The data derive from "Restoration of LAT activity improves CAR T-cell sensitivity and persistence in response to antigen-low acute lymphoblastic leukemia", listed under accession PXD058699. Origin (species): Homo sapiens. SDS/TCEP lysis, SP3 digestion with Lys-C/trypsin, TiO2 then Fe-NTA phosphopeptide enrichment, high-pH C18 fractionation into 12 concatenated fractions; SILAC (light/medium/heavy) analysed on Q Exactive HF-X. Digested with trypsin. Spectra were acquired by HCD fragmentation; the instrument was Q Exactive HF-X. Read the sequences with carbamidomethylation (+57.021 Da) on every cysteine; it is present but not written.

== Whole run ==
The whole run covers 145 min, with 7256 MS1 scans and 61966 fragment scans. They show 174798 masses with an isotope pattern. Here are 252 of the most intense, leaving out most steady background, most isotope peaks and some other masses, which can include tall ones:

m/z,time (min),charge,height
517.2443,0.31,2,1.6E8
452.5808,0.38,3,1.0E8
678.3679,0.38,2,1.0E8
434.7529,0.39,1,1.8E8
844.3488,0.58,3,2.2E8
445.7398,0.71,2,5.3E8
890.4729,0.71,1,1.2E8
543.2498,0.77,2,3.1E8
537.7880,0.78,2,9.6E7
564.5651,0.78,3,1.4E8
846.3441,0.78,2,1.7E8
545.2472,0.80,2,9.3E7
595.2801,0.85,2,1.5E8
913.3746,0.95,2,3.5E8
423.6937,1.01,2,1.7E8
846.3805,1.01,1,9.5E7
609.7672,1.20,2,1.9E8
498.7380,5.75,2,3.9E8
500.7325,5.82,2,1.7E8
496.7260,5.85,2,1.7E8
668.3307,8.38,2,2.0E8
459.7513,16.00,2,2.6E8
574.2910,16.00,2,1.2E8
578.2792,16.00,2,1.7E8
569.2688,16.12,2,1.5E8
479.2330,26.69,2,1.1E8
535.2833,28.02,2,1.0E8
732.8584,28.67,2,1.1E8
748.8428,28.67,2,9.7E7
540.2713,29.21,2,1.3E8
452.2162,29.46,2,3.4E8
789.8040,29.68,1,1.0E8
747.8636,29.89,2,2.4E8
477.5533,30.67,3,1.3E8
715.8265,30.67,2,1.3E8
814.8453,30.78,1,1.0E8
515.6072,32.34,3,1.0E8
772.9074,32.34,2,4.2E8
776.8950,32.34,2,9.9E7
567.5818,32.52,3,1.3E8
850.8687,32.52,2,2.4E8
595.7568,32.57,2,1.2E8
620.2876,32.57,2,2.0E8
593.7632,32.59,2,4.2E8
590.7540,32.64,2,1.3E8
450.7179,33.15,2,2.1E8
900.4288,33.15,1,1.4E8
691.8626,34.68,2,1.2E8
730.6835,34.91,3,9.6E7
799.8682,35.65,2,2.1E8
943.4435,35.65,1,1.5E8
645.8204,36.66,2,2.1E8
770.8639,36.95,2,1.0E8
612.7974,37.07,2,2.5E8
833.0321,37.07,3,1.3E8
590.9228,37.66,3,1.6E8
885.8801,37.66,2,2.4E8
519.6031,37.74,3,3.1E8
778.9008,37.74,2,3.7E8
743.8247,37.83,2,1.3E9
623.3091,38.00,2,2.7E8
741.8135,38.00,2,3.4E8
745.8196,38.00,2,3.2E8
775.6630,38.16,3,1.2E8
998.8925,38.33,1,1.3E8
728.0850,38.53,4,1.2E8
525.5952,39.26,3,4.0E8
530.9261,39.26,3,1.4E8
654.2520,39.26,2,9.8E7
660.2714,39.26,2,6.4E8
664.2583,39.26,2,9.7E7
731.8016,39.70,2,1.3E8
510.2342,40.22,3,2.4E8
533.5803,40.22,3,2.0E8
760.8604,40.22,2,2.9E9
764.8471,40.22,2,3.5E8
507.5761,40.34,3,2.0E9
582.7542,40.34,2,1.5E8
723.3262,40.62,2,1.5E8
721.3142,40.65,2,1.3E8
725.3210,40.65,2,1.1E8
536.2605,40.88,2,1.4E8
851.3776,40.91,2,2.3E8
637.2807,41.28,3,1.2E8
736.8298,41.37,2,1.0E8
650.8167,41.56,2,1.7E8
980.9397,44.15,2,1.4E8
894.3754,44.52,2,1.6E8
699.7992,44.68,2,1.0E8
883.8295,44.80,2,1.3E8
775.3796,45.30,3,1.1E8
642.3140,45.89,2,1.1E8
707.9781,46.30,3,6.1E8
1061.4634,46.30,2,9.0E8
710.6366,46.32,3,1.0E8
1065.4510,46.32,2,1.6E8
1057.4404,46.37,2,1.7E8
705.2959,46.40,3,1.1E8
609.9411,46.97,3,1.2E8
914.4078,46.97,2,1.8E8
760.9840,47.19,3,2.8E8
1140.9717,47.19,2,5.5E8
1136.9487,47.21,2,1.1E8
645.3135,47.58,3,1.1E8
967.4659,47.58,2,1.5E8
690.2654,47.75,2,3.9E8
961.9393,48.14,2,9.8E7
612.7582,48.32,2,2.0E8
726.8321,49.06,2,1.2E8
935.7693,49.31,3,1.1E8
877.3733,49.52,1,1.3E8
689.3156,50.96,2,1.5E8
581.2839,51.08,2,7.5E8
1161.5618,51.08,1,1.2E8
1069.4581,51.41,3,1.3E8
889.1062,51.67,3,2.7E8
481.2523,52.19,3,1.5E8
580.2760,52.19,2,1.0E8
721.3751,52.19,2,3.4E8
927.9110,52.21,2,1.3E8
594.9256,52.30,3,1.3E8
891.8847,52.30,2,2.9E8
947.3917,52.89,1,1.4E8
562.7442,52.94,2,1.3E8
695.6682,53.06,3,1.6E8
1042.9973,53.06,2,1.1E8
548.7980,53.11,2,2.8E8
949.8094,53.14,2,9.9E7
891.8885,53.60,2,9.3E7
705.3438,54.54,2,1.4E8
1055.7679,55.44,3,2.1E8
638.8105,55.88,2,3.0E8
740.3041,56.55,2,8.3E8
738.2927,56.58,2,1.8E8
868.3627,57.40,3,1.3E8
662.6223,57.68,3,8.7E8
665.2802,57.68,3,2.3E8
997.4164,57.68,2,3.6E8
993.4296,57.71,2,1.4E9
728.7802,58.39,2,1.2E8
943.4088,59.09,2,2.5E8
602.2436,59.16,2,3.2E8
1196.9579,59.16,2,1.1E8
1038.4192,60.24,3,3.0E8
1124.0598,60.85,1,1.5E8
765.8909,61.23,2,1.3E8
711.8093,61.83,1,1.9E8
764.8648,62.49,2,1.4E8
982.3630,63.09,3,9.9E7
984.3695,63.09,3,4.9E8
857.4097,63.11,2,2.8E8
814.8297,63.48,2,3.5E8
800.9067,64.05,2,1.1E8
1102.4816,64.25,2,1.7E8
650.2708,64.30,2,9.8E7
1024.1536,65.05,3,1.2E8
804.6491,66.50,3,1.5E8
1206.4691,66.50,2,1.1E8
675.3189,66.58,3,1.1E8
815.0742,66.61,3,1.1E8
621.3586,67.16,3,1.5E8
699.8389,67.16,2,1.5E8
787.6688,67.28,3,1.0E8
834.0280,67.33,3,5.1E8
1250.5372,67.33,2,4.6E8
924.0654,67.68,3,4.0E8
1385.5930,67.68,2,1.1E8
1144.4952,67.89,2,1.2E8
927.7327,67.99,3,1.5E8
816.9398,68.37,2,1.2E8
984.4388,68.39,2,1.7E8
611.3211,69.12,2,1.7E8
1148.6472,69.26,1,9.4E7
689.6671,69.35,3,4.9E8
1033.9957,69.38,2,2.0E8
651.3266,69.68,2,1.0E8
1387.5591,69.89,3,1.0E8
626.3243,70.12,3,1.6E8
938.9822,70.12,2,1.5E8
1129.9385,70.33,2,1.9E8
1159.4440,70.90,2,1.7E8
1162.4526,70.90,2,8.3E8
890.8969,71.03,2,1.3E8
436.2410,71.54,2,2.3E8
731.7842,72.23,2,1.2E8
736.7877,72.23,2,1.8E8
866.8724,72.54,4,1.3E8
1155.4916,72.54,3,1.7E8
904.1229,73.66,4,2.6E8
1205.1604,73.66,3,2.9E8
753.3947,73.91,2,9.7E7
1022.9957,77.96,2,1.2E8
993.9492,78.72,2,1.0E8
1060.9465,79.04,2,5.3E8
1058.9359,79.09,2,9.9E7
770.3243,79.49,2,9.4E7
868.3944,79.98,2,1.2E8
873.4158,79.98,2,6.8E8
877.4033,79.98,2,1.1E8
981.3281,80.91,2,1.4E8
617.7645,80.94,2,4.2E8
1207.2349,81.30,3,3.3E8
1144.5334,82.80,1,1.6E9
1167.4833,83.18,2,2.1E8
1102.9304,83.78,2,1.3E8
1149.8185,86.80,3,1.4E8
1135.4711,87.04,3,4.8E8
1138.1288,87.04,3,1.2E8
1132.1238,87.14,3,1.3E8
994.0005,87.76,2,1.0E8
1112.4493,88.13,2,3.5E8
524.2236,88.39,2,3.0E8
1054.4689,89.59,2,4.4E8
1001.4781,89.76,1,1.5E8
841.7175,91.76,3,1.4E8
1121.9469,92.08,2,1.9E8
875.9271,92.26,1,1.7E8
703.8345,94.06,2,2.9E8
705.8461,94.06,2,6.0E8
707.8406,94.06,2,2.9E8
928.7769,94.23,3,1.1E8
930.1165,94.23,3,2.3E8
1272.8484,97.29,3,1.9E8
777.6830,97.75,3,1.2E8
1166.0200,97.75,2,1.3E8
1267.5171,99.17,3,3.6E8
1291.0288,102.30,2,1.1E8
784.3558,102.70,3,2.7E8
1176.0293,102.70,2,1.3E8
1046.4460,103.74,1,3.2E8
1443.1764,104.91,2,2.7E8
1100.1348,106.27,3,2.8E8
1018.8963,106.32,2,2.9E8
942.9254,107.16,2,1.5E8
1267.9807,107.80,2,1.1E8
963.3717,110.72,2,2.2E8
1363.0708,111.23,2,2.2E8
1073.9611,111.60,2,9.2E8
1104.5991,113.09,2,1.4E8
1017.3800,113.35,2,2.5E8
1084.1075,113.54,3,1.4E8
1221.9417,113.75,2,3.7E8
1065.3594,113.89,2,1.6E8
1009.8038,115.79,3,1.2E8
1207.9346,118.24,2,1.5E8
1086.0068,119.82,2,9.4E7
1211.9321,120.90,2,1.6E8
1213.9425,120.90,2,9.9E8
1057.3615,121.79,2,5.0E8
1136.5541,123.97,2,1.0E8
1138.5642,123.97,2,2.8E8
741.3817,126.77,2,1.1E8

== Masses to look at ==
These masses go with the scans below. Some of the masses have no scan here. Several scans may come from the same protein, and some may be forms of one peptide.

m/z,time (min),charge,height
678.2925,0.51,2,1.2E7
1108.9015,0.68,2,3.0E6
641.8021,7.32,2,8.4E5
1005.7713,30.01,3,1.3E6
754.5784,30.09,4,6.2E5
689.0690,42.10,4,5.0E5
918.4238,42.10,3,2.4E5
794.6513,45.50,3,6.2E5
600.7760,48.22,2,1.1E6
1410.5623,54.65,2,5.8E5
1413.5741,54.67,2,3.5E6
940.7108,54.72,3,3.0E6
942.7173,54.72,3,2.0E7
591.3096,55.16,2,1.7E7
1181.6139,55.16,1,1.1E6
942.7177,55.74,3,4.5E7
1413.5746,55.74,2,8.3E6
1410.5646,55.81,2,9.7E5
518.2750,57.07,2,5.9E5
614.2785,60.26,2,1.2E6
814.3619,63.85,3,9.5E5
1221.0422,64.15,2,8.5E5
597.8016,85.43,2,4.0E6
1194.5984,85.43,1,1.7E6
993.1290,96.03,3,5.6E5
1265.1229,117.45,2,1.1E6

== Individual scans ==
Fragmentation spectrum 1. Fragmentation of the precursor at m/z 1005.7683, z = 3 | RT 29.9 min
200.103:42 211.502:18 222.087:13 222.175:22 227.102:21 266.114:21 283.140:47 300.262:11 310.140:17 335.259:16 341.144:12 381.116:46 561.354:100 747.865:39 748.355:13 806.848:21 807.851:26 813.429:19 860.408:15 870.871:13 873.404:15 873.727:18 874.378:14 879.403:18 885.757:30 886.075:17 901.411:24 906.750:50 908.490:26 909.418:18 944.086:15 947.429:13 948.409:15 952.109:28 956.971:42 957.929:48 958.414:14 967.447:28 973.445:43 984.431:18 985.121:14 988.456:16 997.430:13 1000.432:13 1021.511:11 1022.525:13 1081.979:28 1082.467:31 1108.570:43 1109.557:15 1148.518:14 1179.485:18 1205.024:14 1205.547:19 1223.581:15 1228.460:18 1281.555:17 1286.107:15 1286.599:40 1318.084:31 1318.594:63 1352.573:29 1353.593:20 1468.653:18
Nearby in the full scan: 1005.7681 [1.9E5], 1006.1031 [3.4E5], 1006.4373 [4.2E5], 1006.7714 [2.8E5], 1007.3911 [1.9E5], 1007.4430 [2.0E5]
Assignments:
m/z 222.175: y(2) +AK[Label:2H(4)]
m/z 335.259: y(3) +L
m/z 561.354: y(5) +PE
m/z 1021.511: y(9)
m/z 1108.570: y(10) +S
m/z 1223.581: y(11) +D
m/z 1081.979: y(19) 2+
m/z 1318.084: y(23) 2+
m/z 200.103: b(2) +AQ
m/z 381.116: b(3) +T[Phospho]
m/z 283.140: b(3)-H3PO4
m/z 984.431: precursor-CH4SO 3+
m/z 341.144: internal PEN
m/z 1318.594: y(23) 2+ 13C
Peptide candidates:
1. AQT[Phospho]PENK[Label:2H(4)]PGHM[Oxidation]EQDEDSCTAQPELAK[Label:2H(4)] (confidence 90%)
Source protein: Protein phosphatase Slingshot homolog 2 (SSH2, Q76I76)

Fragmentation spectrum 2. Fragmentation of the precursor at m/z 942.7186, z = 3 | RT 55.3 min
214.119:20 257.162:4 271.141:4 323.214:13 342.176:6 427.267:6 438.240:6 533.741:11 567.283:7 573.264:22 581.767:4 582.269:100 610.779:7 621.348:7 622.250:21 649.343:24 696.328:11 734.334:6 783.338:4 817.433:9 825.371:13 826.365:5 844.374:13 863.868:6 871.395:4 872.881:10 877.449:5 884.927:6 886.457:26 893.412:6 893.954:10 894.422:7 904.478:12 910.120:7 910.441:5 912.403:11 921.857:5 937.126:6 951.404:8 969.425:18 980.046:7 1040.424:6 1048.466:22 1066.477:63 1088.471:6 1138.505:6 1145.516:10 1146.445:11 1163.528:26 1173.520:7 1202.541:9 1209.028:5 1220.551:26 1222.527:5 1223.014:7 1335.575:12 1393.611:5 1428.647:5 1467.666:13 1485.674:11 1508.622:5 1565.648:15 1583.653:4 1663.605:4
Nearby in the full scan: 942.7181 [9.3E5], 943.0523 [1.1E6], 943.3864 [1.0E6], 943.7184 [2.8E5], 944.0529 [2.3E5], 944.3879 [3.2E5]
Assignments:
m/z 323.214: y(3) +AAR[Label:13C(6)]
m/z 438.240: y(4) +D
m/z 567.283: y(5) +E
m/z 696.328: y(6) +E
m/z 825.371: y(7) +E
m/z 912.403: y(8) +S
m/z 969.425: y(9) +G
m/z 1066.477: y(10) +P
m/z 533.741: y(10) 2+
m/z 1163.528: y(11) +P
m/z 582.269: y(11) 2+
m/z 1220.551: y(12) +G
m/z 610.779: y(12) 2+
m/z 1335.575: y(13) +D
m/z 921.857: y(18) 2+
m/z 214.119: b(3) +AAA
m/z 342.176: b(5) +AG
m/z 649.343: b(8) +LGH
m/z 817.433: b(10) +PA
m/z 1138.505: b(13) +S[Phospho]PG
m/z 1663.605: b(18)
m/z 951.404: y(9)-H2O
m/z 1048.466: y(10)-H2O
m/z 1145.516: y(11)-H2O
m/z 573.264: y(11)-H2O 2+
m/z 1202.541: y(12)-H2O
m/z 872.881: y(18)-H3PO4 2+
m/z 1040.424: y(21)-H3PO4 2+
m/z 886.457: b(11)-H3PO4
m/z 1508.622: b(17)-H3PO4
m/z 1565.648: b(18)-H3PO4
m/z 621.348: a(8)
m/z 271.141: internal AAAG
Peptide candidates:
1. AAAAGLGHPAS[Phospho]PGGS[Phospho]EDGPPGSEEEDAAR[Label:13C(6)] (confidence 99%)
Source protein: AT-rich interactive domain-containing protein 3A (ARID3A, Q99856)

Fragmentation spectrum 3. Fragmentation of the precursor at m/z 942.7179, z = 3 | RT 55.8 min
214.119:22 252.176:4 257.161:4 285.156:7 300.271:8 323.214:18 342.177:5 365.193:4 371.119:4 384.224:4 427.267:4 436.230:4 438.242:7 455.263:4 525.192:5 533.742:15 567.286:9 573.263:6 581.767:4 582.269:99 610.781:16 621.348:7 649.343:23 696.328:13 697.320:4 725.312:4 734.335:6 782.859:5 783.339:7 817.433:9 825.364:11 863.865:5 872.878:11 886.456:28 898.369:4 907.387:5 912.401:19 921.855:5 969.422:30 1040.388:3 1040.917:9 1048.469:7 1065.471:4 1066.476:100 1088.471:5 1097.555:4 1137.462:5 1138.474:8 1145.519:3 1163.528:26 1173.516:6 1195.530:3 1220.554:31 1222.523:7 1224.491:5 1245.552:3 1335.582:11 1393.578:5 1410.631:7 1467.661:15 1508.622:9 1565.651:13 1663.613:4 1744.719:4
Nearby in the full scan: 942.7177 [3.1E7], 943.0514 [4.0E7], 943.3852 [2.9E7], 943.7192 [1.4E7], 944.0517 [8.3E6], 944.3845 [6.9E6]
Same precursor as scan 2 and at about the same time. The peaks in common include scan 2's y(10), y(10) 2+, y(11), y(11) 2+, y(12), y(12) 2+, y(13) and y(18) 2+.
Assignments:
m/z 252.176: y(2) +AR[Label:13C(6)]
m/z 323.214: y(3) +A
m/z 438.242: y(4) +D
m/z 567.286: y(5) +E
m/z 696.328: y(6) +E
m/z 825.364: y(7) +E
m/z 912.401: y(8) +S
m/z 969.422: y(9) +G
m/z 1066.476: y(10) +P
m/z 533.742: y(10) 2+
m/z 1163.528: y(11) +P
m/z 582.269: y(11) 2+
m/z 1220.554: y(12) +G
m/z 610.781: y(12) 2+
m/z 1335.582: y(13) +D
m/z 921.855: y(18) 2+
m/z 214.119: b(3) +AAA
m/z 285.156: b(4) +A
m/z 342.177: b(5) +G
m/z 455.263: b(6) +L
m/z 649.343: b(8) +GH
m/z 817.433: b(10) +PA
m/z 1195.530: b(14)
m/z 1663.613: b(18)
m/z 1048.469: y(10)-H2O
m/z 1145.519: y(11)-H2O
m/z 573.263: y(11)-H2O 2+
m/z 1744.719: y(18)-H3PO4
m/z 872.878: y(18)-H3PO4 2+
m/z 1137.462: y(23)-H3PO4 2+
m/z 1222.523: y(25)-H3PO4 2+
m/z 886.456: b(11)-H3PO4
m/z 1097.555: b(14)-H3PO4
m/z 1393.578: b(16)-H3PO4
m/z 1508.622: b(17)-H3PO4
m/z 1565.651: b(18)-H3PO4
m/z 257.161: a(4)
m/z 427.267: a(6)
m/z 621.348: a(8)
m/z 365.193: internal GLGH
Peptide candidates:
1. AAAAGLGHPAS[Phospho]PGGS[Phospho]EDGPPGSEEEDAAR[Label:13C(6)] (confidence 99%)
Source protein: AT-rich interactive domain-containing protein 3A (ARID3A, Q99856)

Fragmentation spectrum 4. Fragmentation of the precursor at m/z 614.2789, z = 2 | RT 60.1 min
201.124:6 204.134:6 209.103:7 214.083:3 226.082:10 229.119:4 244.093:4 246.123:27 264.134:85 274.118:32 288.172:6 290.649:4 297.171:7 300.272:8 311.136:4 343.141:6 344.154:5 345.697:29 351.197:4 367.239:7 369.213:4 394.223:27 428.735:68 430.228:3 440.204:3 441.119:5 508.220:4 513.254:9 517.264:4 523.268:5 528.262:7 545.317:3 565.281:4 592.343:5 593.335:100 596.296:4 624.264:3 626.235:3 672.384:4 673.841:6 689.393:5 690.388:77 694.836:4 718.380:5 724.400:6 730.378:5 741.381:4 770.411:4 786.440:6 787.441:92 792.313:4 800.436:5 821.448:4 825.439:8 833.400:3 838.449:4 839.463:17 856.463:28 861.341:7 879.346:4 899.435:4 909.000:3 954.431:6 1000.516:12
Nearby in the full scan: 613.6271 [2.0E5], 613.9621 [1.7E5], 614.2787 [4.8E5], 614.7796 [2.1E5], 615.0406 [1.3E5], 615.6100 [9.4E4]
Assignments:
m/z 367.239: y(3) +VSR[Label:13C(6)]
m/z 593.335: y(5) +PE
m/z 297.171: y(5) 2+
m/z 690.388: y(6) +P
m/z 345.697: y(6) 2+
m/z 787.441: y(7) +P
m/z 394.223: y(7) 2+
m/z 954.431: y(8) +S[Phospho]
m/z 274.118: b(2) +SW
m/z 441.119: b(3) +S[Phospho]
m/z 770.411: y(7)-NH3
m/z 856.463: y(8)-H3PO4
m/z 428.735: y(8)-H3PO4 2+
m/z 343.141: b(3)-H3PO4
m/z 246.123: a(2)
m/z 201.124: internal EV-CO
m/z 229.119: internal EV
Peptide candidates:
1. SWS[Phospho]PPPEVSR[Label:13C(6)] (confidence 99%)
Source protein: Acetyl-coenzyme A synthetase, cytoplasmic (ACSS2, Q9NR19)

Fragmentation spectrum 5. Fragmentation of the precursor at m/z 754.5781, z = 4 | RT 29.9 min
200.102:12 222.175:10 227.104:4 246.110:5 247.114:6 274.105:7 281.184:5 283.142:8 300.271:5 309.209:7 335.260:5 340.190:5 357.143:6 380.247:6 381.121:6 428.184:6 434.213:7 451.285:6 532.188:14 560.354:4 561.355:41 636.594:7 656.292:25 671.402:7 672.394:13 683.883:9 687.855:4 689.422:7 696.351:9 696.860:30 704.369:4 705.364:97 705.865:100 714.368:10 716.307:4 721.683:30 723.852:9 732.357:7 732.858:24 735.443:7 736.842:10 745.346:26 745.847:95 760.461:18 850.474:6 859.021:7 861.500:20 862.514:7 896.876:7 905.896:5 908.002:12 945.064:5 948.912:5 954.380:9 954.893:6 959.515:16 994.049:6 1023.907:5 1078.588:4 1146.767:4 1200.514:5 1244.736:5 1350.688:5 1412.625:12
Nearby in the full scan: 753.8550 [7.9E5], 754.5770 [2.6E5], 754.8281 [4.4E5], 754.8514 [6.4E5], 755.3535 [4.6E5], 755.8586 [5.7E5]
Same neutral mass as scan 1, at another charge and at about the same time. Recurring here: scan 1's b(2), b(3), y(2), y(3) and y(5).
Assignments:
m/z 222.175: y(2) +AK[Label:2H(4)]
m/z 335.260: y(3) +L
m/z 561.355: y(5) +PE
m/z 281.184: y(5) 2+
m/z 689.422: y(6) +Q
m/z 760.461: y(7) +A
m/z 861.500: y(8) +T
m/z 200.102: b(2) +AQ
m/z 381.121: b(3) +T[Phospho]
m/z 896.876: b(15) 2+
m/z 954.380: b(16) 2+ +D
m/z 636.594: b(16) 3+
m/z 671.402: y(6)-H2O
m/z 672.394: y(6)-NH3
m/z 283.142: b(3)-H3PO4
m/z 948.912: b(17)-H3PO4 2+
m/z 340.190: internal PEL
Peptide candidates:
1. AQT[Phospho]PENK[Label:2H(4)]PGHM[Oxidation]EQDEDSCTAQPELAK[Label:2H(4)] (confidence 90%)
Source protein: Protein phosphatase Slingshot homolog 2 (SSH2, Q76I76)

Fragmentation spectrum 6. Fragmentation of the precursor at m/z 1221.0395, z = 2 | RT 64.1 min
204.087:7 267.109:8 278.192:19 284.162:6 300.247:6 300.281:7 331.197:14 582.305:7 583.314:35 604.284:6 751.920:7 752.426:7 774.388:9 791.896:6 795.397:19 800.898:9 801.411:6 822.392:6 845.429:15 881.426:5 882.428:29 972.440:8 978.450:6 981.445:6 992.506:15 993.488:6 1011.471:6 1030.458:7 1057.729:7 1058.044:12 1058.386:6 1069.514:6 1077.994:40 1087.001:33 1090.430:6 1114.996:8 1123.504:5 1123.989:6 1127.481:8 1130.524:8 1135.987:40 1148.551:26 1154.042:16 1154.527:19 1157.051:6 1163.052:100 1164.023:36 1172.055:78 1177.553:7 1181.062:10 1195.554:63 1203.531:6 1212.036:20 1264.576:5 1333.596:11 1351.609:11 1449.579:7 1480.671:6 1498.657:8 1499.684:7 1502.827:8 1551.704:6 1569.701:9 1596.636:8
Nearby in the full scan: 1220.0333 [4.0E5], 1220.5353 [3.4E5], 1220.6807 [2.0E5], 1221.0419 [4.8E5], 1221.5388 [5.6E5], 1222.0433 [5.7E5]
Assignments:
m/z 583.314: y(5)
m/z 795.397: y(7) +PD
m/z 882.428: y(8) +S
m/z 1011.471: y(9) +E
m/z 1195.554: y(11) +PS
m/z 1449.579: y(13) +SS[Phospho]
m/z 1596.636: y(14) +F
m/z 1135.987: y(21) 2+
m/z 774.388: b(8)
m/z 845.429: b(9) +A
m/z 992.506: b(10) +F
m/z 1177.553: y(11)-H2O
m/z 1264.576: y(12)-H3PO4
m/z 1351.609: y(13)-H3PO4
m/z 1498.657: y(14)-H3PO4
m/z 1569.701: y(15)-H3PO4
m/z 981.445: y(19)-H3PO4 2+
m/z 1087.001: y(21)-H3PO4 2+
m/z 1127.481: y(21)-NH3 2+
m/z 1148.551: b(12)-H3PO4
m/z 1172.055: precursor-H3PO4 2+
m/z 1212.036: precursor-H2O 2+
m/z 604.284: internal PNGPTH
Peptide candidates:
1. GLPNGPTHAFSS[Phospho]PSESPDSTVDR[Label:13C(6)] (confidence 95%)
Source protein: Ankyrin repeat domain-containing protein 50 (ANKRD50, Q9ULJ7)

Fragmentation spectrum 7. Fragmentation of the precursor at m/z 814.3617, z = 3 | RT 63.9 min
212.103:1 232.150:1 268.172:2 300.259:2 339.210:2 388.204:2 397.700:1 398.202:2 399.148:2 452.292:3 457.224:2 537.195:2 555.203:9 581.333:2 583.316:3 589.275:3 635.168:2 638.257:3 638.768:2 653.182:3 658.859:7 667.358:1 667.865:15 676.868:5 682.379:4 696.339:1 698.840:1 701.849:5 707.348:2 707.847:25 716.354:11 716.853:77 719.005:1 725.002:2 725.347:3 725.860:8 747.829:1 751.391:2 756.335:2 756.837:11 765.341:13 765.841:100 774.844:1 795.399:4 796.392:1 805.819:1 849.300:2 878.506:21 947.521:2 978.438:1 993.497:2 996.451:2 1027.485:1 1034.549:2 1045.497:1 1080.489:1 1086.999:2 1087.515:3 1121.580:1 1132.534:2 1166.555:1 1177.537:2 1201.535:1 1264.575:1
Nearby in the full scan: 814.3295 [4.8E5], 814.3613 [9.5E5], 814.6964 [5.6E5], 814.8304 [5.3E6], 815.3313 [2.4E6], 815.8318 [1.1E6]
Assignments:
m/z 583.316: y(5)
m/z 795.399: y(7) +PD
m/z 398.202: y(7) 2+
m/z 638.257: y(11) 2+
m/z 1166.555: b(12)
m/z 1080.489: y(10)-H3PO4
m/z 1177.537: y(11)-H3PO4
m/z 589.275: y(11)-H3PO4 2+
m/z 1264.575: y(12)-H3PO4
m/z 1086.999: y(21)-H3PO4 2+
m/z 774.844: b(16)-H3PO4 2+
Peptide candidates:
1. GLPNGPTHAFSSPSES[Phospho]PDSTVDR[Label:13C(6)] (confidence 80%)
2. GLPNGPTHAFSSPS[Phospho]ESPDSTVDR[Label:13C(6)] (confidence 10%)
The peaks do not settle the modification site.
Source protein: Ankyrin repeat domain-containing protein 50 (ANKRD50, Q9ULJ7)

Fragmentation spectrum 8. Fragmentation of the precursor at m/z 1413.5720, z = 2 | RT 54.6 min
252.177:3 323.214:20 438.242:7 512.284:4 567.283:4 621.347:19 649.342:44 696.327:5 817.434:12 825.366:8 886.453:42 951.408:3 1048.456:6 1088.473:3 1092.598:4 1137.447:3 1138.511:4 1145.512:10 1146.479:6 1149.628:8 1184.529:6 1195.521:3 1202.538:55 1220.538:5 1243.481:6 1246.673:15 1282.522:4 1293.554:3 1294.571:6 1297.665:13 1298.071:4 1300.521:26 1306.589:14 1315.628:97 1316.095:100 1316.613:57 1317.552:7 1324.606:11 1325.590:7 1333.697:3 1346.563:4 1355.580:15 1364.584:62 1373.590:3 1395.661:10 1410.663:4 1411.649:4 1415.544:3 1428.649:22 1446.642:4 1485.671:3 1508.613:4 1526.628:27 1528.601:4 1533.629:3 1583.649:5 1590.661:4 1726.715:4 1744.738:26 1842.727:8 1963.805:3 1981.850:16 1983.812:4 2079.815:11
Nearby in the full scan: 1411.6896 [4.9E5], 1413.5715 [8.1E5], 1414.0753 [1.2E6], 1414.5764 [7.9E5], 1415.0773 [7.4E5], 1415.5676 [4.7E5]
Same neutral mass as scan 3, in a different charge state. A modification may sit on another residue here, which would move the fragments between the two sites. Shared peaks include that scan's b(10), b(14), y(2), y(3), y(4), y(5), y(6) and y(7).
Assignments:
m/z 252.177: y(2) +AR[Label:13C(6)]
m/z 323.214: y(3) +A
m/z 438.242: y(4) +D
m/z 567.283: y(5) +E
m/z 696.327: y(6) +E
m/z 825.366: y(7) +E
m/z 1300.521: y(12)
m/z 1415.544: y(13) +D
m/z 1842.727: y(18)
m/z 512.284: b(7)
m/z 649.342: b(8) +H
m/z 817.434: b(10) +PA
m/z 1138.511: b(13) +S[Phospho]PG
m/z 1195.521: b(14) +G
m/z 1526.628: b(17) +SED
m/z 1583.649: b(18) +G
m/z 951.408: y(9)-H3PO4
m/z 1048.456: y(10)-H3PO4
m/z 1145.512: y(11)-H3PO4
m/z 1202.538: y(12)-H3PO4
m/z 1533.629: y(15)-H3PO4
m/z 1590.661: y(16)-H3PO4
m/z 1744.738: y(18)-H3PO4
m/z 2079.815: y(21)-H3PO4
m/z 1137.447: y(23)-H3PO4 2+
m/z 1293.554: y(27)-H3PO4 2+
m/z 886.453: b(11)-H3PO4
m/z 1428.649: b(17)-H3PO4
m/z 1508.613: b(17)-H2O
m/z 1485.671: b(18)-H3PO4
m/z 621.347: a(8)
m/z 1364.584: precursor-H3PO4 2+
Peptide candidates:
1. AAAAGLGHPAS[Phospho]PGGSEDGPPGS[Phospho]EEEDAAR[Label:13C(6)] (confidence 99%)
Source protein: AT-rich interactive domain-containing protein 3A (ARID3A, Q99856)

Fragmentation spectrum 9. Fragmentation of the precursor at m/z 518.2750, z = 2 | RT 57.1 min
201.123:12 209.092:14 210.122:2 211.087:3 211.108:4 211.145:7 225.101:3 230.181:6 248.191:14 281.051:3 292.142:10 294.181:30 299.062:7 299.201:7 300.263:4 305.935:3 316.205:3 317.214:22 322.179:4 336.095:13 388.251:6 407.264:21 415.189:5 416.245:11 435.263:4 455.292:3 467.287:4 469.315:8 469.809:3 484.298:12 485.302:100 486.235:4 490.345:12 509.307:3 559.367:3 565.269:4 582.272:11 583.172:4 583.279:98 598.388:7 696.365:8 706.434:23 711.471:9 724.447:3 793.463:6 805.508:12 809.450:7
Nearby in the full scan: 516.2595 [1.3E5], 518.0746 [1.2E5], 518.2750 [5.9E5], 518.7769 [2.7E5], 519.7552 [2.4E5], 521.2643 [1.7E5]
Assignments:
m/z 248.191: y(2) +PK[Label:2H(4)]
m/z 415.189: y(3) +S[Phospho]
m/z 583.279: y(5) +PA
m/z 292.142: y(5) 2+
m/z 696.365: y(6) +I
m/z 809.450: y(7) +L
m/z 230.181: y(2)-H2O
m/z 317.214: y(3)-H3PO4
m/z 388.251: y(4)-H3PO4
m/z 485.302: y(5)-H3PO4
m/z 565.269: y(5)-H2O
m/z 598.388: y(6)-H3PO4
m/z 711.471: y(7)-H3PO4
m/z 209.092: b(2)-H2O
m/z 322.179: b(3)-H2O
m/z 435.263: b(4)-H2O
m/z 211.145: internal PL
m/z 336.095: internal PAS[Phospho]
Peptide candidates:
1. EPLIPAS[Phospho]PK[Label:2H(4)] (confidence 99%)
Source protein: FH1/FH2 domain-containing protein 1 (FHOD1, Q9Y613)

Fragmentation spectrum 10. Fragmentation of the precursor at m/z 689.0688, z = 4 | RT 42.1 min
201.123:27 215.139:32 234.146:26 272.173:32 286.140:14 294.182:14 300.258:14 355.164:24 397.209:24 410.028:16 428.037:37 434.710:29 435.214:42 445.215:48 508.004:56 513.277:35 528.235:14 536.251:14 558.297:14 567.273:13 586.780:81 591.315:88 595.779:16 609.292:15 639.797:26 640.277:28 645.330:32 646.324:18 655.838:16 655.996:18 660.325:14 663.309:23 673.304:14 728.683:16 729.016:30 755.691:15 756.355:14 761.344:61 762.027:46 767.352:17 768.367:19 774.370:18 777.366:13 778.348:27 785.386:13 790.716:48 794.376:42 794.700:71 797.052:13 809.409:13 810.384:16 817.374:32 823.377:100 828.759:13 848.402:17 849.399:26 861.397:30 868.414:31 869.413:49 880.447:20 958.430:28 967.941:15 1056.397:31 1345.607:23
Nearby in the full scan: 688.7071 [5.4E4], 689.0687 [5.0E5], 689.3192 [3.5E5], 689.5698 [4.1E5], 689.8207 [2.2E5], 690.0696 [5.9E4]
Assignments:
m/z 234.146: y(2) +SK
m/z 397.209: y(3) +Y
m/z 663.309: y(5) +EH
m/z 778.348: y(6) +D
m/z 1345.607: y(12)
m/z 673.304: y(12) 2+
m/z 823.377: y(22) 3+
m/z 286.140: b(3) +GDL
m/z 355.164: b(4)-H3PO4
m/z 655.838: b(13)-H3PO4 2+
m/z 794.376: b(15)-NH3 2+
Peptide candidates:
1. GDLS[Phospho]VTASTRPRSPVGENADEHYSK (confidence 35%)
2. GDLSVTASTRPRS[Phospho]PVGENADEHYSK (confidence 30%)
3. GDLSVTAS[Phospho]TRPRSPVGENADEHYSK (confidence 10%)
4. GDLSVT[Phospho]ASTRPRSPVGENADEHYSK (confidence 10%)
The peaks do not settle the modification site.
Source protein: Mediator of RNA polymerase II transcription subunit 12-like protein (MED12L, Q86YW9)

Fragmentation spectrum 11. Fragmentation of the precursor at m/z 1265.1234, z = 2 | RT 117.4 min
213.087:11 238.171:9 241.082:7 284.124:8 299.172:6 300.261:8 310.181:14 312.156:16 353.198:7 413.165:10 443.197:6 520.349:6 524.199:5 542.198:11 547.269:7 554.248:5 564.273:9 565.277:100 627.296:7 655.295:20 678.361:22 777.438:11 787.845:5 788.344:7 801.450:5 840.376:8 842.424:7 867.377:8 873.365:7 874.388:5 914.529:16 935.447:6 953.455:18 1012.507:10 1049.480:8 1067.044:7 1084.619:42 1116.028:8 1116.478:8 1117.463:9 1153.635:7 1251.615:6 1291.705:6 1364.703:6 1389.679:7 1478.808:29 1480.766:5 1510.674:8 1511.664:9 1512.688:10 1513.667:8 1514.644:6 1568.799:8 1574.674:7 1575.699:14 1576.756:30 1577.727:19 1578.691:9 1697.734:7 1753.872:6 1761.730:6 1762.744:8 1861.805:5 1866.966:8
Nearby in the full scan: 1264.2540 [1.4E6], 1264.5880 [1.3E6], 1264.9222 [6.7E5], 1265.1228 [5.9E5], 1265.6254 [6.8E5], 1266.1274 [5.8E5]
Assignments:
m/z 238.171: y(2) +SK[Label:2H(4)]
m/z 353.198: y(3) +D
m/z 565.277: y(5) +PD
m/z 678.361: y(6) +I
m/z 777.438: y(7) +V
m/z 1084.619: y(10) +PPI
m/z 1251.615: y(11) +S[Phospho]
m/z 1364.703: y(12) +I
m/z 1116.028: y(20) 2+
m/z 299.172: b(3) +GLQ
m/z 840.376: b(8)
m/z 953.455: b(9) +L
m/z 547.269: y(5)-H2O
m/z 1153.635: y(11)-H3PO4
m/z 1478.808: y(14)-H3PO4
m/z 1067.044: y(20)-H3PO4 2+
m/z 564.273: b(6)-H2O
m/z 935.447: b(9)-H2O
m/z 1866.966: b(18)-H3PO4
m/z 213.087: internal PD
m/z 284.124: internal PGE
m/z 413.165: internal PGEE
m/z 520.349: internal PPIVI
m/z 655.295: internal PGEEEL
Peptide candidates:
1. GLQPGEEELPDIS[Phospho]PPIVIPDDSK[Label:2H(4)] (confidence 99%)
Source protein: Ubiquitin carboxyl-terminal hydrolase 13 (USP13, Q92995)

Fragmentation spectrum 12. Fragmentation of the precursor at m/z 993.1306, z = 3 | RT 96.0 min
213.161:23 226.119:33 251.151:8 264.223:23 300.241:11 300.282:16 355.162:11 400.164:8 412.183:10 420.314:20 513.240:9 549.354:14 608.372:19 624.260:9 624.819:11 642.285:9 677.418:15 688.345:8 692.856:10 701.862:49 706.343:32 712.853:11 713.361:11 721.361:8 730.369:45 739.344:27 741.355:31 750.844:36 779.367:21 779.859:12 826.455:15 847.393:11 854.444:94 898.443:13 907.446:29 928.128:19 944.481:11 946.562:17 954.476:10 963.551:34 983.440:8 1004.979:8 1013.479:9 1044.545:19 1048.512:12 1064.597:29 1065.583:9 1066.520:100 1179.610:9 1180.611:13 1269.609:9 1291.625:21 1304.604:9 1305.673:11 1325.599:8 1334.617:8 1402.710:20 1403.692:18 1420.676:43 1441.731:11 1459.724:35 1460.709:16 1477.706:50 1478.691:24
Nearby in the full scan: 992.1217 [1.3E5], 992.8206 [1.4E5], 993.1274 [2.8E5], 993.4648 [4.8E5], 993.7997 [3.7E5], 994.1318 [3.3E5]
Assignments:
m/z 264.223: y(2) +LK[Label:2H(4)]
m/z 420.314: y(4) +GV
m/z 549.354: y(5) +E
m/z 677.418: y(6) +Q
m/z 963.551: y(9) +GTQ
m/z 1064.597: y(10) +T
m/z 1179.610: y(11) +D
m/z 750.844: y(14) 2+ +PGS[Phospho]
m/z 779.367: y(15) 2+ +G
m/z 213.161: b(2) +VL
m/z 741.355: b(6)
m/z 854.444: b(7) +L
m/z 1066.520: b(9) +PD
m/z 1291.625: b(11) +PQ
m/z 1420.676: b(12) +E
m/z 1477.706: b(13) +G
m/z 739.344: b(13) 2+
m/z 624.819: y(12)-H3PO4 2+
m/z 1305.673: y(13)-H3PO4
m/z 1402.710: y(14)-H3PO4
m/z 701.862: y(14)-H3PO4 2+
m/z 1459.724: y(15)-H3PO4
m/z 730.369: y(15)-H3PO4 2+
m/z 907.446: y(18)-H3PO4 2+
m/z 1013.479: y(20)-H3PO4 2+
m/z 1269.609: y(24)-H3PO4 2+
m/z 1048.512: b(9)-H2O
m/z 713.361: a(6)
m/z 226.119: internal PQ
m/z 251.151: internal HL
m/z 355.162: internal PQE
m/z 400.164: internal FDH
m/z 412.183: internal PQEG
m/z 624.260: internal PDPQEG
m/z 1180.611: y(11) 13C
Peptide candidates:
1. VLEFDHLPDPQEGPGS[Phospho]DTGTQQEGVLK[Label:2H(4)] (confidence 98%)
Source protein: Protein phosphatase Slingshot homolog 2 (SSH2, Q76I76)

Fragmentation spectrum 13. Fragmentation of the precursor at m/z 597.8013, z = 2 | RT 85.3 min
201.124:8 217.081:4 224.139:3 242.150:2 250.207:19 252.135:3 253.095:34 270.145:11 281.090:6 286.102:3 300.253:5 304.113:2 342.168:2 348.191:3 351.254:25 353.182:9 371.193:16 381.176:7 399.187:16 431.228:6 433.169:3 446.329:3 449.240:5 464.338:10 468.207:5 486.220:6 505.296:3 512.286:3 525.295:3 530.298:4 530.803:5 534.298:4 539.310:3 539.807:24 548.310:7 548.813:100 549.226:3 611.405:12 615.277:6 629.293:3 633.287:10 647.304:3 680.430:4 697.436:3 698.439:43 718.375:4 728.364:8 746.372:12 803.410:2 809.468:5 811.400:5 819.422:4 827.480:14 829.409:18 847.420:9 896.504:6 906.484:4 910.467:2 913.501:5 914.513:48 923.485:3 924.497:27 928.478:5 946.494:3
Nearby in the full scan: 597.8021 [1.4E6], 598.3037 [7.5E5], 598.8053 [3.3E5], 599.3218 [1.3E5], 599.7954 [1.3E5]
Assignments:
m/z 250.207: y(2) +VK[Label:2H(4)]
m/z 351.254: y(3) +T
m/z 464.338: y(4) +L
m/z 611.405: y(5) +F
m/z 698.439: y(6) +S
m/z 827.480: y(7) +E
m/z 914.513: y(8) +S
m/z 281.090: b(2) +S[Phospho]I
m/z 446.329: y(4)-H2O
m/z 680.430: y(6)-H2O
m/z 809.468: y(7)-H2O
m/z 896.504: y(8)-H2O
m/z 505.296: y(9)-H2O 2+
m/z 270.145: b(3)-H3PO4
m/z 399.187: b(4)-H3PO4
m/z 486.220: b(5)-H3PO4
m/z 633.287: b(6)-H3PO4
m/z 746.372: b(7)-H3PO4
m/z 847.420: b(8)-H3PO4
m/z 946.494: b(9)-H3PO4
m/z 253.095: a(2)
m/z 548.813: precursor-H3PO4 2+
m/z 201.124: internal IS
m/z 217.081: internal SE
m/z 286.102: internal SES-H2O
m/z 304.113: internal SES
m/z 348.191: internal SFL
m/z 449.240: internal SFLT
Peptide candidates:
1. S[Phospho]ISESFLTVK[Label:2H(4)] (confidence 98%)
Source protein: Protein phosphatase Slingshot homolog 2 (SSH2, Q76I76)

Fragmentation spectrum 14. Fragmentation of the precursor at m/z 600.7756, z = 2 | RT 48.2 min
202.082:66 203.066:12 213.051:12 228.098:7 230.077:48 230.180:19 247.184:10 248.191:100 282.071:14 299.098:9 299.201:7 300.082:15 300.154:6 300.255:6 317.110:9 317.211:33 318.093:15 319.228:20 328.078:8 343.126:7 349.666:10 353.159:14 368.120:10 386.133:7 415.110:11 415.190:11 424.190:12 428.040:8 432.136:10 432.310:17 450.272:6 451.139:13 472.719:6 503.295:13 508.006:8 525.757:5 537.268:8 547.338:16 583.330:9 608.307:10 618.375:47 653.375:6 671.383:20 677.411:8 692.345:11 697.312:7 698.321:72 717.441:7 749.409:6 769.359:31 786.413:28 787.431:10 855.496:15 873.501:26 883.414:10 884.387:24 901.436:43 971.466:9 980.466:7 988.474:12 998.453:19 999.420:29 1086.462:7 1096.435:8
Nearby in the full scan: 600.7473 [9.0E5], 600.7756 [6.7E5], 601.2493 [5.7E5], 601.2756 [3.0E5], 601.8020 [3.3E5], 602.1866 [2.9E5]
Assignments:
m/z 248.191: y(2) +PK[Label:2H(4)]
m/z 319.228: y(3) +A
m/z 432.310: y(4) +L
m/z 547.338: y(5) +D
m/z 618.375: y(6) +A
m/z 717.441: y(7) +V
m/z 971.466: y(9) +SS[Phospho]
m/z 230.077: b(2) +ND
m/z 317.110: b(3) +S
m/z 230.180: y(2)-H2O
m/z 873.501: y(9)-H3PO4
m/z 213.051: b(2)-NH3
m/z 299.098: b(3)-H2O
m/z 300.082: b(3)-NH3
m/z 386.133: b(4)-H3PO4
m/z 202.082: a(2)
m/z 300.154: internal ADL
Peptide candidates:
1. NDSS[Phospho]VADLAPK[Label:2H(4)] (confidence 85%)
2. NDS[Phospho]SVADLAPK[Label:2H(4)] (confidence 10%)
The peaks do not settle the modification site.
Source protein: Protein phosphatase Slingshot homolog 2 (SSH2, Q76I76)

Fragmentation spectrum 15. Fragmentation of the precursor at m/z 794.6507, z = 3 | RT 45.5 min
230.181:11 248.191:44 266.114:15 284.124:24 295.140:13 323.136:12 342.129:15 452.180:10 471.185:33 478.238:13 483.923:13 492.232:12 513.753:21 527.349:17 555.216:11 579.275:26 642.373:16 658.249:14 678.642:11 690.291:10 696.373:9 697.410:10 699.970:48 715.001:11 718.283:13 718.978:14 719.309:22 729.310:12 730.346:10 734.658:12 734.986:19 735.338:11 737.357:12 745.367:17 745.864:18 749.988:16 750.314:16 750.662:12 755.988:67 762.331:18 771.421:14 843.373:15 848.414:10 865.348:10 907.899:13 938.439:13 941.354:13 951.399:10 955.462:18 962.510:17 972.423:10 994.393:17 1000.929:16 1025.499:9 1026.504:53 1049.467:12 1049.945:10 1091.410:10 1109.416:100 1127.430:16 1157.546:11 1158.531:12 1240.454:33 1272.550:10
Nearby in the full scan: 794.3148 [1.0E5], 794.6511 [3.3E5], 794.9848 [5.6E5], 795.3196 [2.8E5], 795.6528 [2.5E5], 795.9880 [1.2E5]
Assignments:
m/z 248.191: y(2) +PK[Label:2H(4)]
m/z 527.349: y(4) +M[Oxidation]K[Label:2H(4)]
m/z 642.373: y(5) +D
m/z 771.421: y(6) +E
m/z 284.124: b(3) +EGP
m/z 1127.430: b(10)
m/z 230.181: y(2)-H2O
m/z 955.462: y(8)-H3PO4
m/z 478.238: y(8)-H3PO4 2+
m/z 1026.504: y(9)-H3PO4
m/z 513.753: y(9)-H3PO4 2+
m/z 1157.546: y(10)-H3PO4
m/z 579.275: y(10)-H3PO4 2+
m/z 843.373: y(14)-H3PO4 2+
m/z 907.899: y(15)-H3PO4 2+
m/z 972.423: y(16)-H3PO4 2+
m/z 1000.929: y(17)-H3PO4 2+
m/z 266.114: b(3)-H2O
m/z 323.136: b(4)-H2O
m/z 452.180: b(5)-H2O
m/z 718.283: b(7)-H2O
m/z 865.348: b(8)-H2O
m/z 994.393: b(9)-H2O
m/z 1109.416: b(10)-H2O
m/z 555.216: b(10)-H2O 2+
m/z 1240.454: b(11)-H2O
Peptide candidates:
1. EGPGEEHFEDMAS[Phospho]DEDM[Oxidation]K[Label:2H(4)]PK[Label:2H(4)] (confidence 99%)
Source protein: AT-rich interactive domain-containing protein 3A (ARID3A, Q99856)

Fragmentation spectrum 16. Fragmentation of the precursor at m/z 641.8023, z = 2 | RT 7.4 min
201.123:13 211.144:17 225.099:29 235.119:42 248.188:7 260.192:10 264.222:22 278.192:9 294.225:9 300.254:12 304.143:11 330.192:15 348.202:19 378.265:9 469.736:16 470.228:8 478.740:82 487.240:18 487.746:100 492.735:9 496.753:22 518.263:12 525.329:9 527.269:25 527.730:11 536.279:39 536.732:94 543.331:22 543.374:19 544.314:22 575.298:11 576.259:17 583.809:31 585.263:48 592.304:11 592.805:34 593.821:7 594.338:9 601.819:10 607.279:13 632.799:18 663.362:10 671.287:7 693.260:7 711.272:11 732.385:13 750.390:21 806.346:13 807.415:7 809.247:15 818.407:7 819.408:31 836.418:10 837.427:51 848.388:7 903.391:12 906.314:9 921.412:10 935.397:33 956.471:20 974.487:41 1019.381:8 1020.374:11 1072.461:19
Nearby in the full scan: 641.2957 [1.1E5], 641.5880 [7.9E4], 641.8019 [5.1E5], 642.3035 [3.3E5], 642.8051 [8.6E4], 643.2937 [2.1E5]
Assignments:
m/z 264.222: y(2) +IK[Label:2H(4)]
m/z 378.265: y(3) +N
m/z 594.338: y(5) +SE
m/z 935.397: y(8) +SSS[Phospho]
m/z 1072.461: y(9) +H
m/z 536.732: y(9) 2+
m/z 585.263: y(10) 2+ +P
m/z 211.144: b(2) +LP
m/z 348.202: b(3) +H
m/z 1019.381: b(9)
m/z 663.362: y(6)-H3PO4
m/z 750.390: y(7)-H3PO4
m/z 837.427: y(8)-H3PO4
m/z 974.487: y(9)-H3PO4
m/z 487.746: y(9)-H3PO4 2+
m/z 527.730: y(9)-H2O 2+
m/z 576.259: y(10)-H2O 2+
m/z 330.192: b(3)-H2O
m/z 921.412: b(9)-H3PO4
m/z 632.799: precursor-H2O 2+
m/z 225.099: internal HS
m/z 235.119: internal PH
Peptide candidates:
1. LPHSSS[Phospho]SENIK[Label:2H(4)] (confidence 55%)
2. LPHSS[Phospho]SSENIK[Label:2H(4)] (confidence 30%)
3. LPHS[Phospho]SSSENIK[Label:2H(4)] (confidence 5%)
The peaks do not settle the modification site.
Source protein: Protein phosphatase Slingshot homolog 2 (SSH2, Q76I76)

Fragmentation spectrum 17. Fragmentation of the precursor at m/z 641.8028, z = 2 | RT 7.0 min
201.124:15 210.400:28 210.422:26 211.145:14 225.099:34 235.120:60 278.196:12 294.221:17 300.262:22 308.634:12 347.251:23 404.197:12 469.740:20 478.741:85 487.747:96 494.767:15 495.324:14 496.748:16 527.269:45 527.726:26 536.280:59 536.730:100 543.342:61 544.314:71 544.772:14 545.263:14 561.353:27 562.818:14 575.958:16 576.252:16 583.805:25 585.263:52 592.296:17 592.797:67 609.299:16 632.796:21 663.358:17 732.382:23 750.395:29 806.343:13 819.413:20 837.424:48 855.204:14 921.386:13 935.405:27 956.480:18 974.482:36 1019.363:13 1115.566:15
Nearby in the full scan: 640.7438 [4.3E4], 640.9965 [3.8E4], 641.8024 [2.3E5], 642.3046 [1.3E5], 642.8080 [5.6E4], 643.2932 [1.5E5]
Assignments:
m/z 935.405: y(8)
m/z 536.730: y(9) 2+ +H
m/z 585.263: y(10) 2+ +P
m/z 211.145: b(2) +LP
m/z 609.299: b(6)
m/z 663.358: y(6)-H3PO4
m/z 750.395: y(7)-H3PO4
m/z 837.424: y(8)-H3PO4
m/z 974.482: y(9)-H3PO4
m/z 487.747: y(9)-H3PO4 2+
m/z 527.726: y(9)-H2O 2+
m/z 536.280: y(10)-H3PO4 2+
m/z 576.252: y(10)-H2O 2+
m/z 632.796: precursor-H2O 2+
Peptide candidates:
1. LPHSSSS[Phospho]ENIK[Label:2H(4)] (confidence 80%)
2. LPHSSS[Phospho]SENIK[Label:2H(4)] (confidence 10%)
3. LPHSS[Phospho]SSENIK[Label:2H(4)] (confidence 5%)
The peaks do not settle the modification site.
Source protein: Protein phosphatase Slingshot homolog 2 (SSH2, Q76I76)

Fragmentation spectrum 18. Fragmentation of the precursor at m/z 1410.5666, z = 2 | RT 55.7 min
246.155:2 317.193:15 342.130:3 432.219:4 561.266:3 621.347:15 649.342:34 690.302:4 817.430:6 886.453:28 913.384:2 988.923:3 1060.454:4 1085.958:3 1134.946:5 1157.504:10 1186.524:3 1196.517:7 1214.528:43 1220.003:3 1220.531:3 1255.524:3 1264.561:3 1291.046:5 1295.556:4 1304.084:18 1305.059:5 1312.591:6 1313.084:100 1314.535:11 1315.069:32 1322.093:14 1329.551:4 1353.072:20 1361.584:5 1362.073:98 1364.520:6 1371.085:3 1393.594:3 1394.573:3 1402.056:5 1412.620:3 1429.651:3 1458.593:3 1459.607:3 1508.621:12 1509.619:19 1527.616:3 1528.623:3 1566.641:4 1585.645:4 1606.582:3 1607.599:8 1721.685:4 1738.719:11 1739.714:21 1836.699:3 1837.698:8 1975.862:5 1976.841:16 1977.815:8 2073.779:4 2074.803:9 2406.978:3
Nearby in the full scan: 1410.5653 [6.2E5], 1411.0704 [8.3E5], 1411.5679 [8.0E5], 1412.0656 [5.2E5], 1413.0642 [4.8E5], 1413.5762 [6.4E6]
Relative to scan 8, the neutral mass is about 6.01 Da lighter. The peaks in common include that scan's b(8) and b(10). Shifted by that mass: scan 8's y(4) to 432.219, y(5) to 561.266, y(6) to 690.302, y(18) to 1836.699.
Assignments:
m/z 246.155: y(2) +AR
m/z 317.193: y(3) +A
m/z 432.219: y(4) +D
m/z 561.266: y(5) +E
m/z 690.302: y(6) +E
m/z 1060.454: y(10)
m/z 1157.504: y(11) +P
m/z 1214.528: y(12) +G
m/z 1329.551: y(13) +D
m/z 1458.593: y(14) +E
m/z 1836.699: y(18)
m/z 649.342: b(8)
m/z 817.430: b(10) +PA
m/z 1606.582: b(17)
m/z 1196.517: y(12)-H2O
m/z 1527.616: y(15)-H3PO4
m/z 1607.599: y(15)-H2O
m/z 1738.719: y(18)-H3PO4
m/z 2073.779: y(21)-H3PO4
m/z 886.453: b(11)-H3PO4
m/z 1393.594: b(16)-H3PO4
m/z 1508.621: b(17)-H3PO4
m/z 621.347: a(8)
m/z 1361.584: precursor-H3PO4 2+
m/z 1402.056: precursor-NH3 2+
m/z 1459.607: y(14) 13C
m/z 1509.619: b(17)-H3PO4 13C
m/z 1528.623: y(15)-H3PO4 13C
m/z 1739.714: y(18)-H3PO4 13C
Peptide candidates:
1. AAAAGLGHPAS[Phospho]PGGS[Phospho]EDGPPGSEEEDAAR (confidence 99%)
Source protein: AT-rich interactive domain-containing protein 3A (ARID3A, Q99856)

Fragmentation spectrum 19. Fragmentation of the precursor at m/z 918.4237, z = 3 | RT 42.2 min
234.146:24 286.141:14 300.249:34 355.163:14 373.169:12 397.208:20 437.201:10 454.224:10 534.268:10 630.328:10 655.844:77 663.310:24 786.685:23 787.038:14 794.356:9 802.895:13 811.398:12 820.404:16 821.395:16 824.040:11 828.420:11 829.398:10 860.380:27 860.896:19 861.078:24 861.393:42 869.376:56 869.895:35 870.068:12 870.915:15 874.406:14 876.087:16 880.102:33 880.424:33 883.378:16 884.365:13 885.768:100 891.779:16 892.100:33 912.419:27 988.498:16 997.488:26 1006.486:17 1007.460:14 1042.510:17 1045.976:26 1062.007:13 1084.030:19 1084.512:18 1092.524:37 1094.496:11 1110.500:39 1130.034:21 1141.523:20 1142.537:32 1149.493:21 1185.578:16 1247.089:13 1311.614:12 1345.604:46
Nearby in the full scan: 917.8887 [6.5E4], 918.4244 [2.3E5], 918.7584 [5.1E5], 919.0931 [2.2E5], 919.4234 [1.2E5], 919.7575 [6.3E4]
Assignments:
m/z 234.146: y(2) +SK
m/z 397.208: y(3) +Y
m/z 534.268: y(4) +H
m/z 663.310: y(5) +E
m/z 1149.493: y(10)
m/z 1345.604: y(12) +PV
m/z 883.378: y(15) 2+ +PRS[Phospho]
m/z 1141.523: y(20) 2+
m/z 861.078: y(23) 3+ +LSV
m/z 286.141: b(3) +GDL
m/z 373.169: b(4) +S
m/z 988.498: b(10)
m/z 802.895: b(15) 2+
m/z 1045.976: b(20) 2+
m/z 1110.500: b(21) 2+ +E
m/z 1006.486: y(18)-H3PO4 2+
m/z 1092.524: y(20)-H3PO4 2+
m/z 1185.578: y(22)-H3PO4 2+
m/z 355.163: b(4)-H2O
m/z 454.224: b(5)-H2O
m/z 655.844: b(13)-H3PO4 2+
m/z 1130.034: b(22)-H3PO4 2+
m/z 885.768: precursor-H3PO4 3+
m/z 912.419: precursor-H2O 3+
Peptide candidates:
1. GDLSVTASTRPRS[Phospho]PVGENADEHYSK (confidence 90%)
Source protein: Mediator of RNA polymerase II transcription subunit 12-like protein (MED12L, Q86YW9)

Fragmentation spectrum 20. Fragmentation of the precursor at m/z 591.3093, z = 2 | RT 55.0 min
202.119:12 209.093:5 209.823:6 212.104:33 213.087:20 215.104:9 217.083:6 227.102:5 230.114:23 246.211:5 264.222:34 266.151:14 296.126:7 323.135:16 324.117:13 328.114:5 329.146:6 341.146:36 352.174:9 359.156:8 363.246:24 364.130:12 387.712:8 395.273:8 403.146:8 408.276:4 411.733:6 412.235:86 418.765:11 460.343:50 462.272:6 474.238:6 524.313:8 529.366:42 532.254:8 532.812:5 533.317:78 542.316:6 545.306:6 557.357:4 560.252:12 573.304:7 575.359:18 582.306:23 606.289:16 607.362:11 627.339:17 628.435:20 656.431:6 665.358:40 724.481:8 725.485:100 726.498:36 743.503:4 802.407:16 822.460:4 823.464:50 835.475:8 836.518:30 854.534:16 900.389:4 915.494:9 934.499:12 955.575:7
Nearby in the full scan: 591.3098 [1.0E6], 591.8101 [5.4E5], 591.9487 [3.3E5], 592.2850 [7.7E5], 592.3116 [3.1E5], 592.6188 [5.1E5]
Assignments:
m/z 264.222: y(2) +LK[Label:2H(4)]
m/z 460.343: y(4) +PV
m/z 627.339: y(5) +S[Phospho]
m/z 823.464: y(7) +PV
m/z 412.235: y(7) 2+
m/z 230.114: b(2) +QT
m/z 359.156: b(3) +E
m/z 246.211: y(2)-H2O
m/z 529.366: y(5)-H3PO4
m/z 628.435: y(6)-H3PO4
m/z 725.485: y(7)-H3PO4
m/z 363.246: y(7)-H3PO4 2+
m/z 854.534: y(8)-H3PO4
m/z 934.499: y(8)-H2O
m/z 955.575: y(9)-H3PO4
m/z 212.104: b(2)-H2O
m/z 213.087: b(2)-NH3
m/z 341.146: b(3)-H2O
m/z 900.389: b(8)-H2O
m/z 202.119: a(2)
m/z 582.306: precursor-H2O 2+
m/z 209.093: internal EP-H2O
m/z 227.102: internal EP
m/z 364.130: internal PVS[Phospho]
m/z 560.252: internal PVS[Phospho]PV
Peptide candidates:
1. QTEPVS[Phospho]PVLK[Label:2H(4)] (confidence 99%)
Source protein: ZZ-type zinc finger-containing protein 3 (ZZZ3, Q8IYH5)

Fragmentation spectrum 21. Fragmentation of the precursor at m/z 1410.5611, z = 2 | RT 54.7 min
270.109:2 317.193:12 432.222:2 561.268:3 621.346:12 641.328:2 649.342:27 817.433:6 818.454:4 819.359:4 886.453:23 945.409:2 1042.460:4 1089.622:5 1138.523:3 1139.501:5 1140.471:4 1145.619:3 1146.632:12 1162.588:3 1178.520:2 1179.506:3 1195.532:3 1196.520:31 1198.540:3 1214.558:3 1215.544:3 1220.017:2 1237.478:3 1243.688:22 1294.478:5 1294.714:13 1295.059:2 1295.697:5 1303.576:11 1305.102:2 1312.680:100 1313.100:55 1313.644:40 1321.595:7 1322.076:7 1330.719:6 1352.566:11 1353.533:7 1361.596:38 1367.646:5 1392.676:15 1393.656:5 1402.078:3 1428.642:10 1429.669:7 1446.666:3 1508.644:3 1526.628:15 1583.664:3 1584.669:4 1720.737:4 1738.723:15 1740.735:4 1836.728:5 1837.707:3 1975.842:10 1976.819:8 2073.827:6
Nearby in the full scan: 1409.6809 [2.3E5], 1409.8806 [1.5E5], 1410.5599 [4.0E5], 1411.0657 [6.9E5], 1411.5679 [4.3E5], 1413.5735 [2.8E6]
Same precursor as scan 18. A modification may sit on another residue here, which would move the fragments between the two sites. Recurring here: that scan's b(8), b(10), y(3), y(4), y(5) and y(18).
Assignments:
m/z 317.193: y(3) +AAR
m/z 432.222: y(4) +D
m/z 561.268: y(5) +E
m/z 819.359: y(7) +EE
m/z 1237.478: y(11)
m/z 1294.478: y(12) +G
m/z 1836.728: y(18)
m/z 649.342: b(8)
m/z 817.433: b(10) +PA
m/z 1138.523: b(13) +S[Phospho]PG
m/z 1195.532: b(14) +G
m/z 1526.628: b(17) +SED
m/z 1583.664: b(18) +G
m/z 945.409: y(9)-H3PO4
m/z 1042.460: y(10)-H3PO4
m/z 1139.501: y(11)-H3PO4
m/z 1196.520: y(12)-H3PO4
m/z 1584.669: y(16)-H3PO4
m/z 1738.723: y(18)-H3PO4
m/z 2073.827: y(21)-H3PO4
m/z 886.453: b(11)-H3PO4
m/z 1313.644: b(16)-H3PO4
m/z 1428.642: b(17)-H3PO4
m/z 1508.644: b(17)-H2O
m/z 621.346: a(8)
m/z 1361.596: precursor-H3PO4 2+
m/z 270.109: internal DGP
Peptide candidates:
1. AAAAGLGHPAS[Phospho]PGGSEDGPPGS[Phospho]EEEDAAR (confidence 99%)
Source protein: AT-rich interactive domain-containing protein 3A (ARID3A, Q99856)

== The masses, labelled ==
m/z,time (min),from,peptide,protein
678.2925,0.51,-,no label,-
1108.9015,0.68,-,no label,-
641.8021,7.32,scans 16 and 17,LPHSSSS[Phospho]ENIK[Label:2H(4)] (site uncertain),SSH2
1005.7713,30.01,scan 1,AQT[Phospho]PENK[Label:2H(4)]PGHM[Oxidation]EQDEDSCTAQPELAK[Label:2H(4)],SSH2
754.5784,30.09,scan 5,AQT[Phospho]PENK[Label:2H(4)]PGHM[Oxidation]EQDEDSCTAQPELAK[Label:2H(4)],SSH2
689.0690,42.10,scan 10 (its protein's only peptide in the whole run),GDLS[Phospho]VTASTRPRSPVGENADEHYSK (site uncertain),MED12L (rests on one peptide)
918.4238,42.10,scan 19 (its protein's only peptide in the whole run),GDLSVTASTRPRS[Phospho]PVGENADEHYSK,MED12L (rests on one peptide)
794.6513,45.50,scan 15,EGPGEEHFEDMAS[Phospho]DEDM[Oxidation]K[Label:2H(4)]PK[Label:2H(4)],ARID3A
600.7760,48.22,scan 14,NDSS[Phospho]VADLAPK[Label:2H(4)] (site uncertain),SSH2
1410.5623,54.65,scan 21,AAAAGLGHPAS[Phospho]PGGSEDGPPGS[Phospho]EEEDAAR,ARID3A
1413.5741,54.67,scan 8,AAAAGLGHPAS[Phospho]PGGSEDGPPGS[Phospho]EEEDAAR[Label:13C(6)],ARID3A
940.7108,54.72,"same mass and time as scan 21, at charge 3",AAAAGLGHPAS[Phospho]PGGSEDGPPGS[Phospho]EEEDAAR,ARID3A
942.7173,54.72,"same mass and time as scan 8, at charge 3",AAAAGLGHPAS[Phospho]PGGSEDGPPGS[Phospho]EEEDAAR[Label:13C(6)],ARID3A
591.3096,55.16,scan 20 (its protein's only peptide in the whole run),QTEPVS[Phospho]PVLK[Label:2H(4)],ZZZ3 (rests on one peptide)
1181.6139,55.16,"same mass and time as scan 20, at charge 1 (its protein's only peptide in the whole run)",QTEPVS[Phospho]PVLK[Label:2H(4)],ZZZ3 (rests on one peptide)
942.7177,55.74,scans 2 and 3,AAAAGLGHPAS[Phospho]PGGS[Phospho]EDGPPGSEEEDAAR[Label:13C(6)],ARID3A
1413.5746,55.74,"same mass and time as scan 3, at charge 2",AAAAGLGHPAS[Phospho]PGGS[Phospho]EDGPPGSEEEDAAR[Label:13C(6)],ARID3A
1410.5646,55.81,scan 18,AAAAGLGHPAS[Phospho]PGGS[Phospho]EDGPPGSEEEDAAR,ARID3A
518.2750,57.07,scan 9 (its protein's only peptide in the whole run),EPLIPAS[Phospho]PK[Label:2H(4)],FHOD1 (rests on one peptide)
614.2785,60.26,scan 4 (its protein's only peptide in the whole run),SWS[Phospho]PPPEVSR[Label:13C(6)],ACSS2 (rests on one peptide)
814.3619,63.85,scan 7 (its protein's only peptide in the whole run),GLPNGPTHAFSSPSES[Phospho]PDSTVDR[Label:13C(6)] (site uncertain),ANKRD50 (rests on one peptide)
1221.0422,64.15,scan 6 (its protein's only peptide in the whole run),GLPNGPTHAFSS[Phospho]PSESPDSTVDR[Label:13C(6)],ANKRD50 (rests on one peptide)
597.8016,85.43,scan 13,S[Phospho]ISESFLTVK[Label:2H(4)],SSH2
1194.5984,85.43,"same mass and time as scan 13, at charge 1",S[Phospho]ISESFLTVK[Label:2H(4)],SSH2
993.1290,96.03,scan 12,VLEFDHLPDPQEGPGS[Phospho]DTGTQQEGVLK[Label:2H(4)],SSH2
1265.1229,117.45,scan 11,GLQPGEEELPDIS[Phospho]PPIVIPDDSK[Label:2H(4)],USP13

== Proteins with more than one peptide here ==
- Scans 1, 5, 12, 13, 14, 16 and 17: 5 peptides of Protein phosphatase Slingshot homolog 2 (SSH2, Q76I76). These scans cover residues 36-45, 793-818, 901-911, 959-985 and 1212-1222 of its 1423 residues.
- Scans 2, 3, 8, 15, 18 and 21: 2 peptides of AT-rich interactive domain-containing protein 3A (ARID3A, Q99856). These scans cover residues 67-95 and 107-126 of its 593 residues.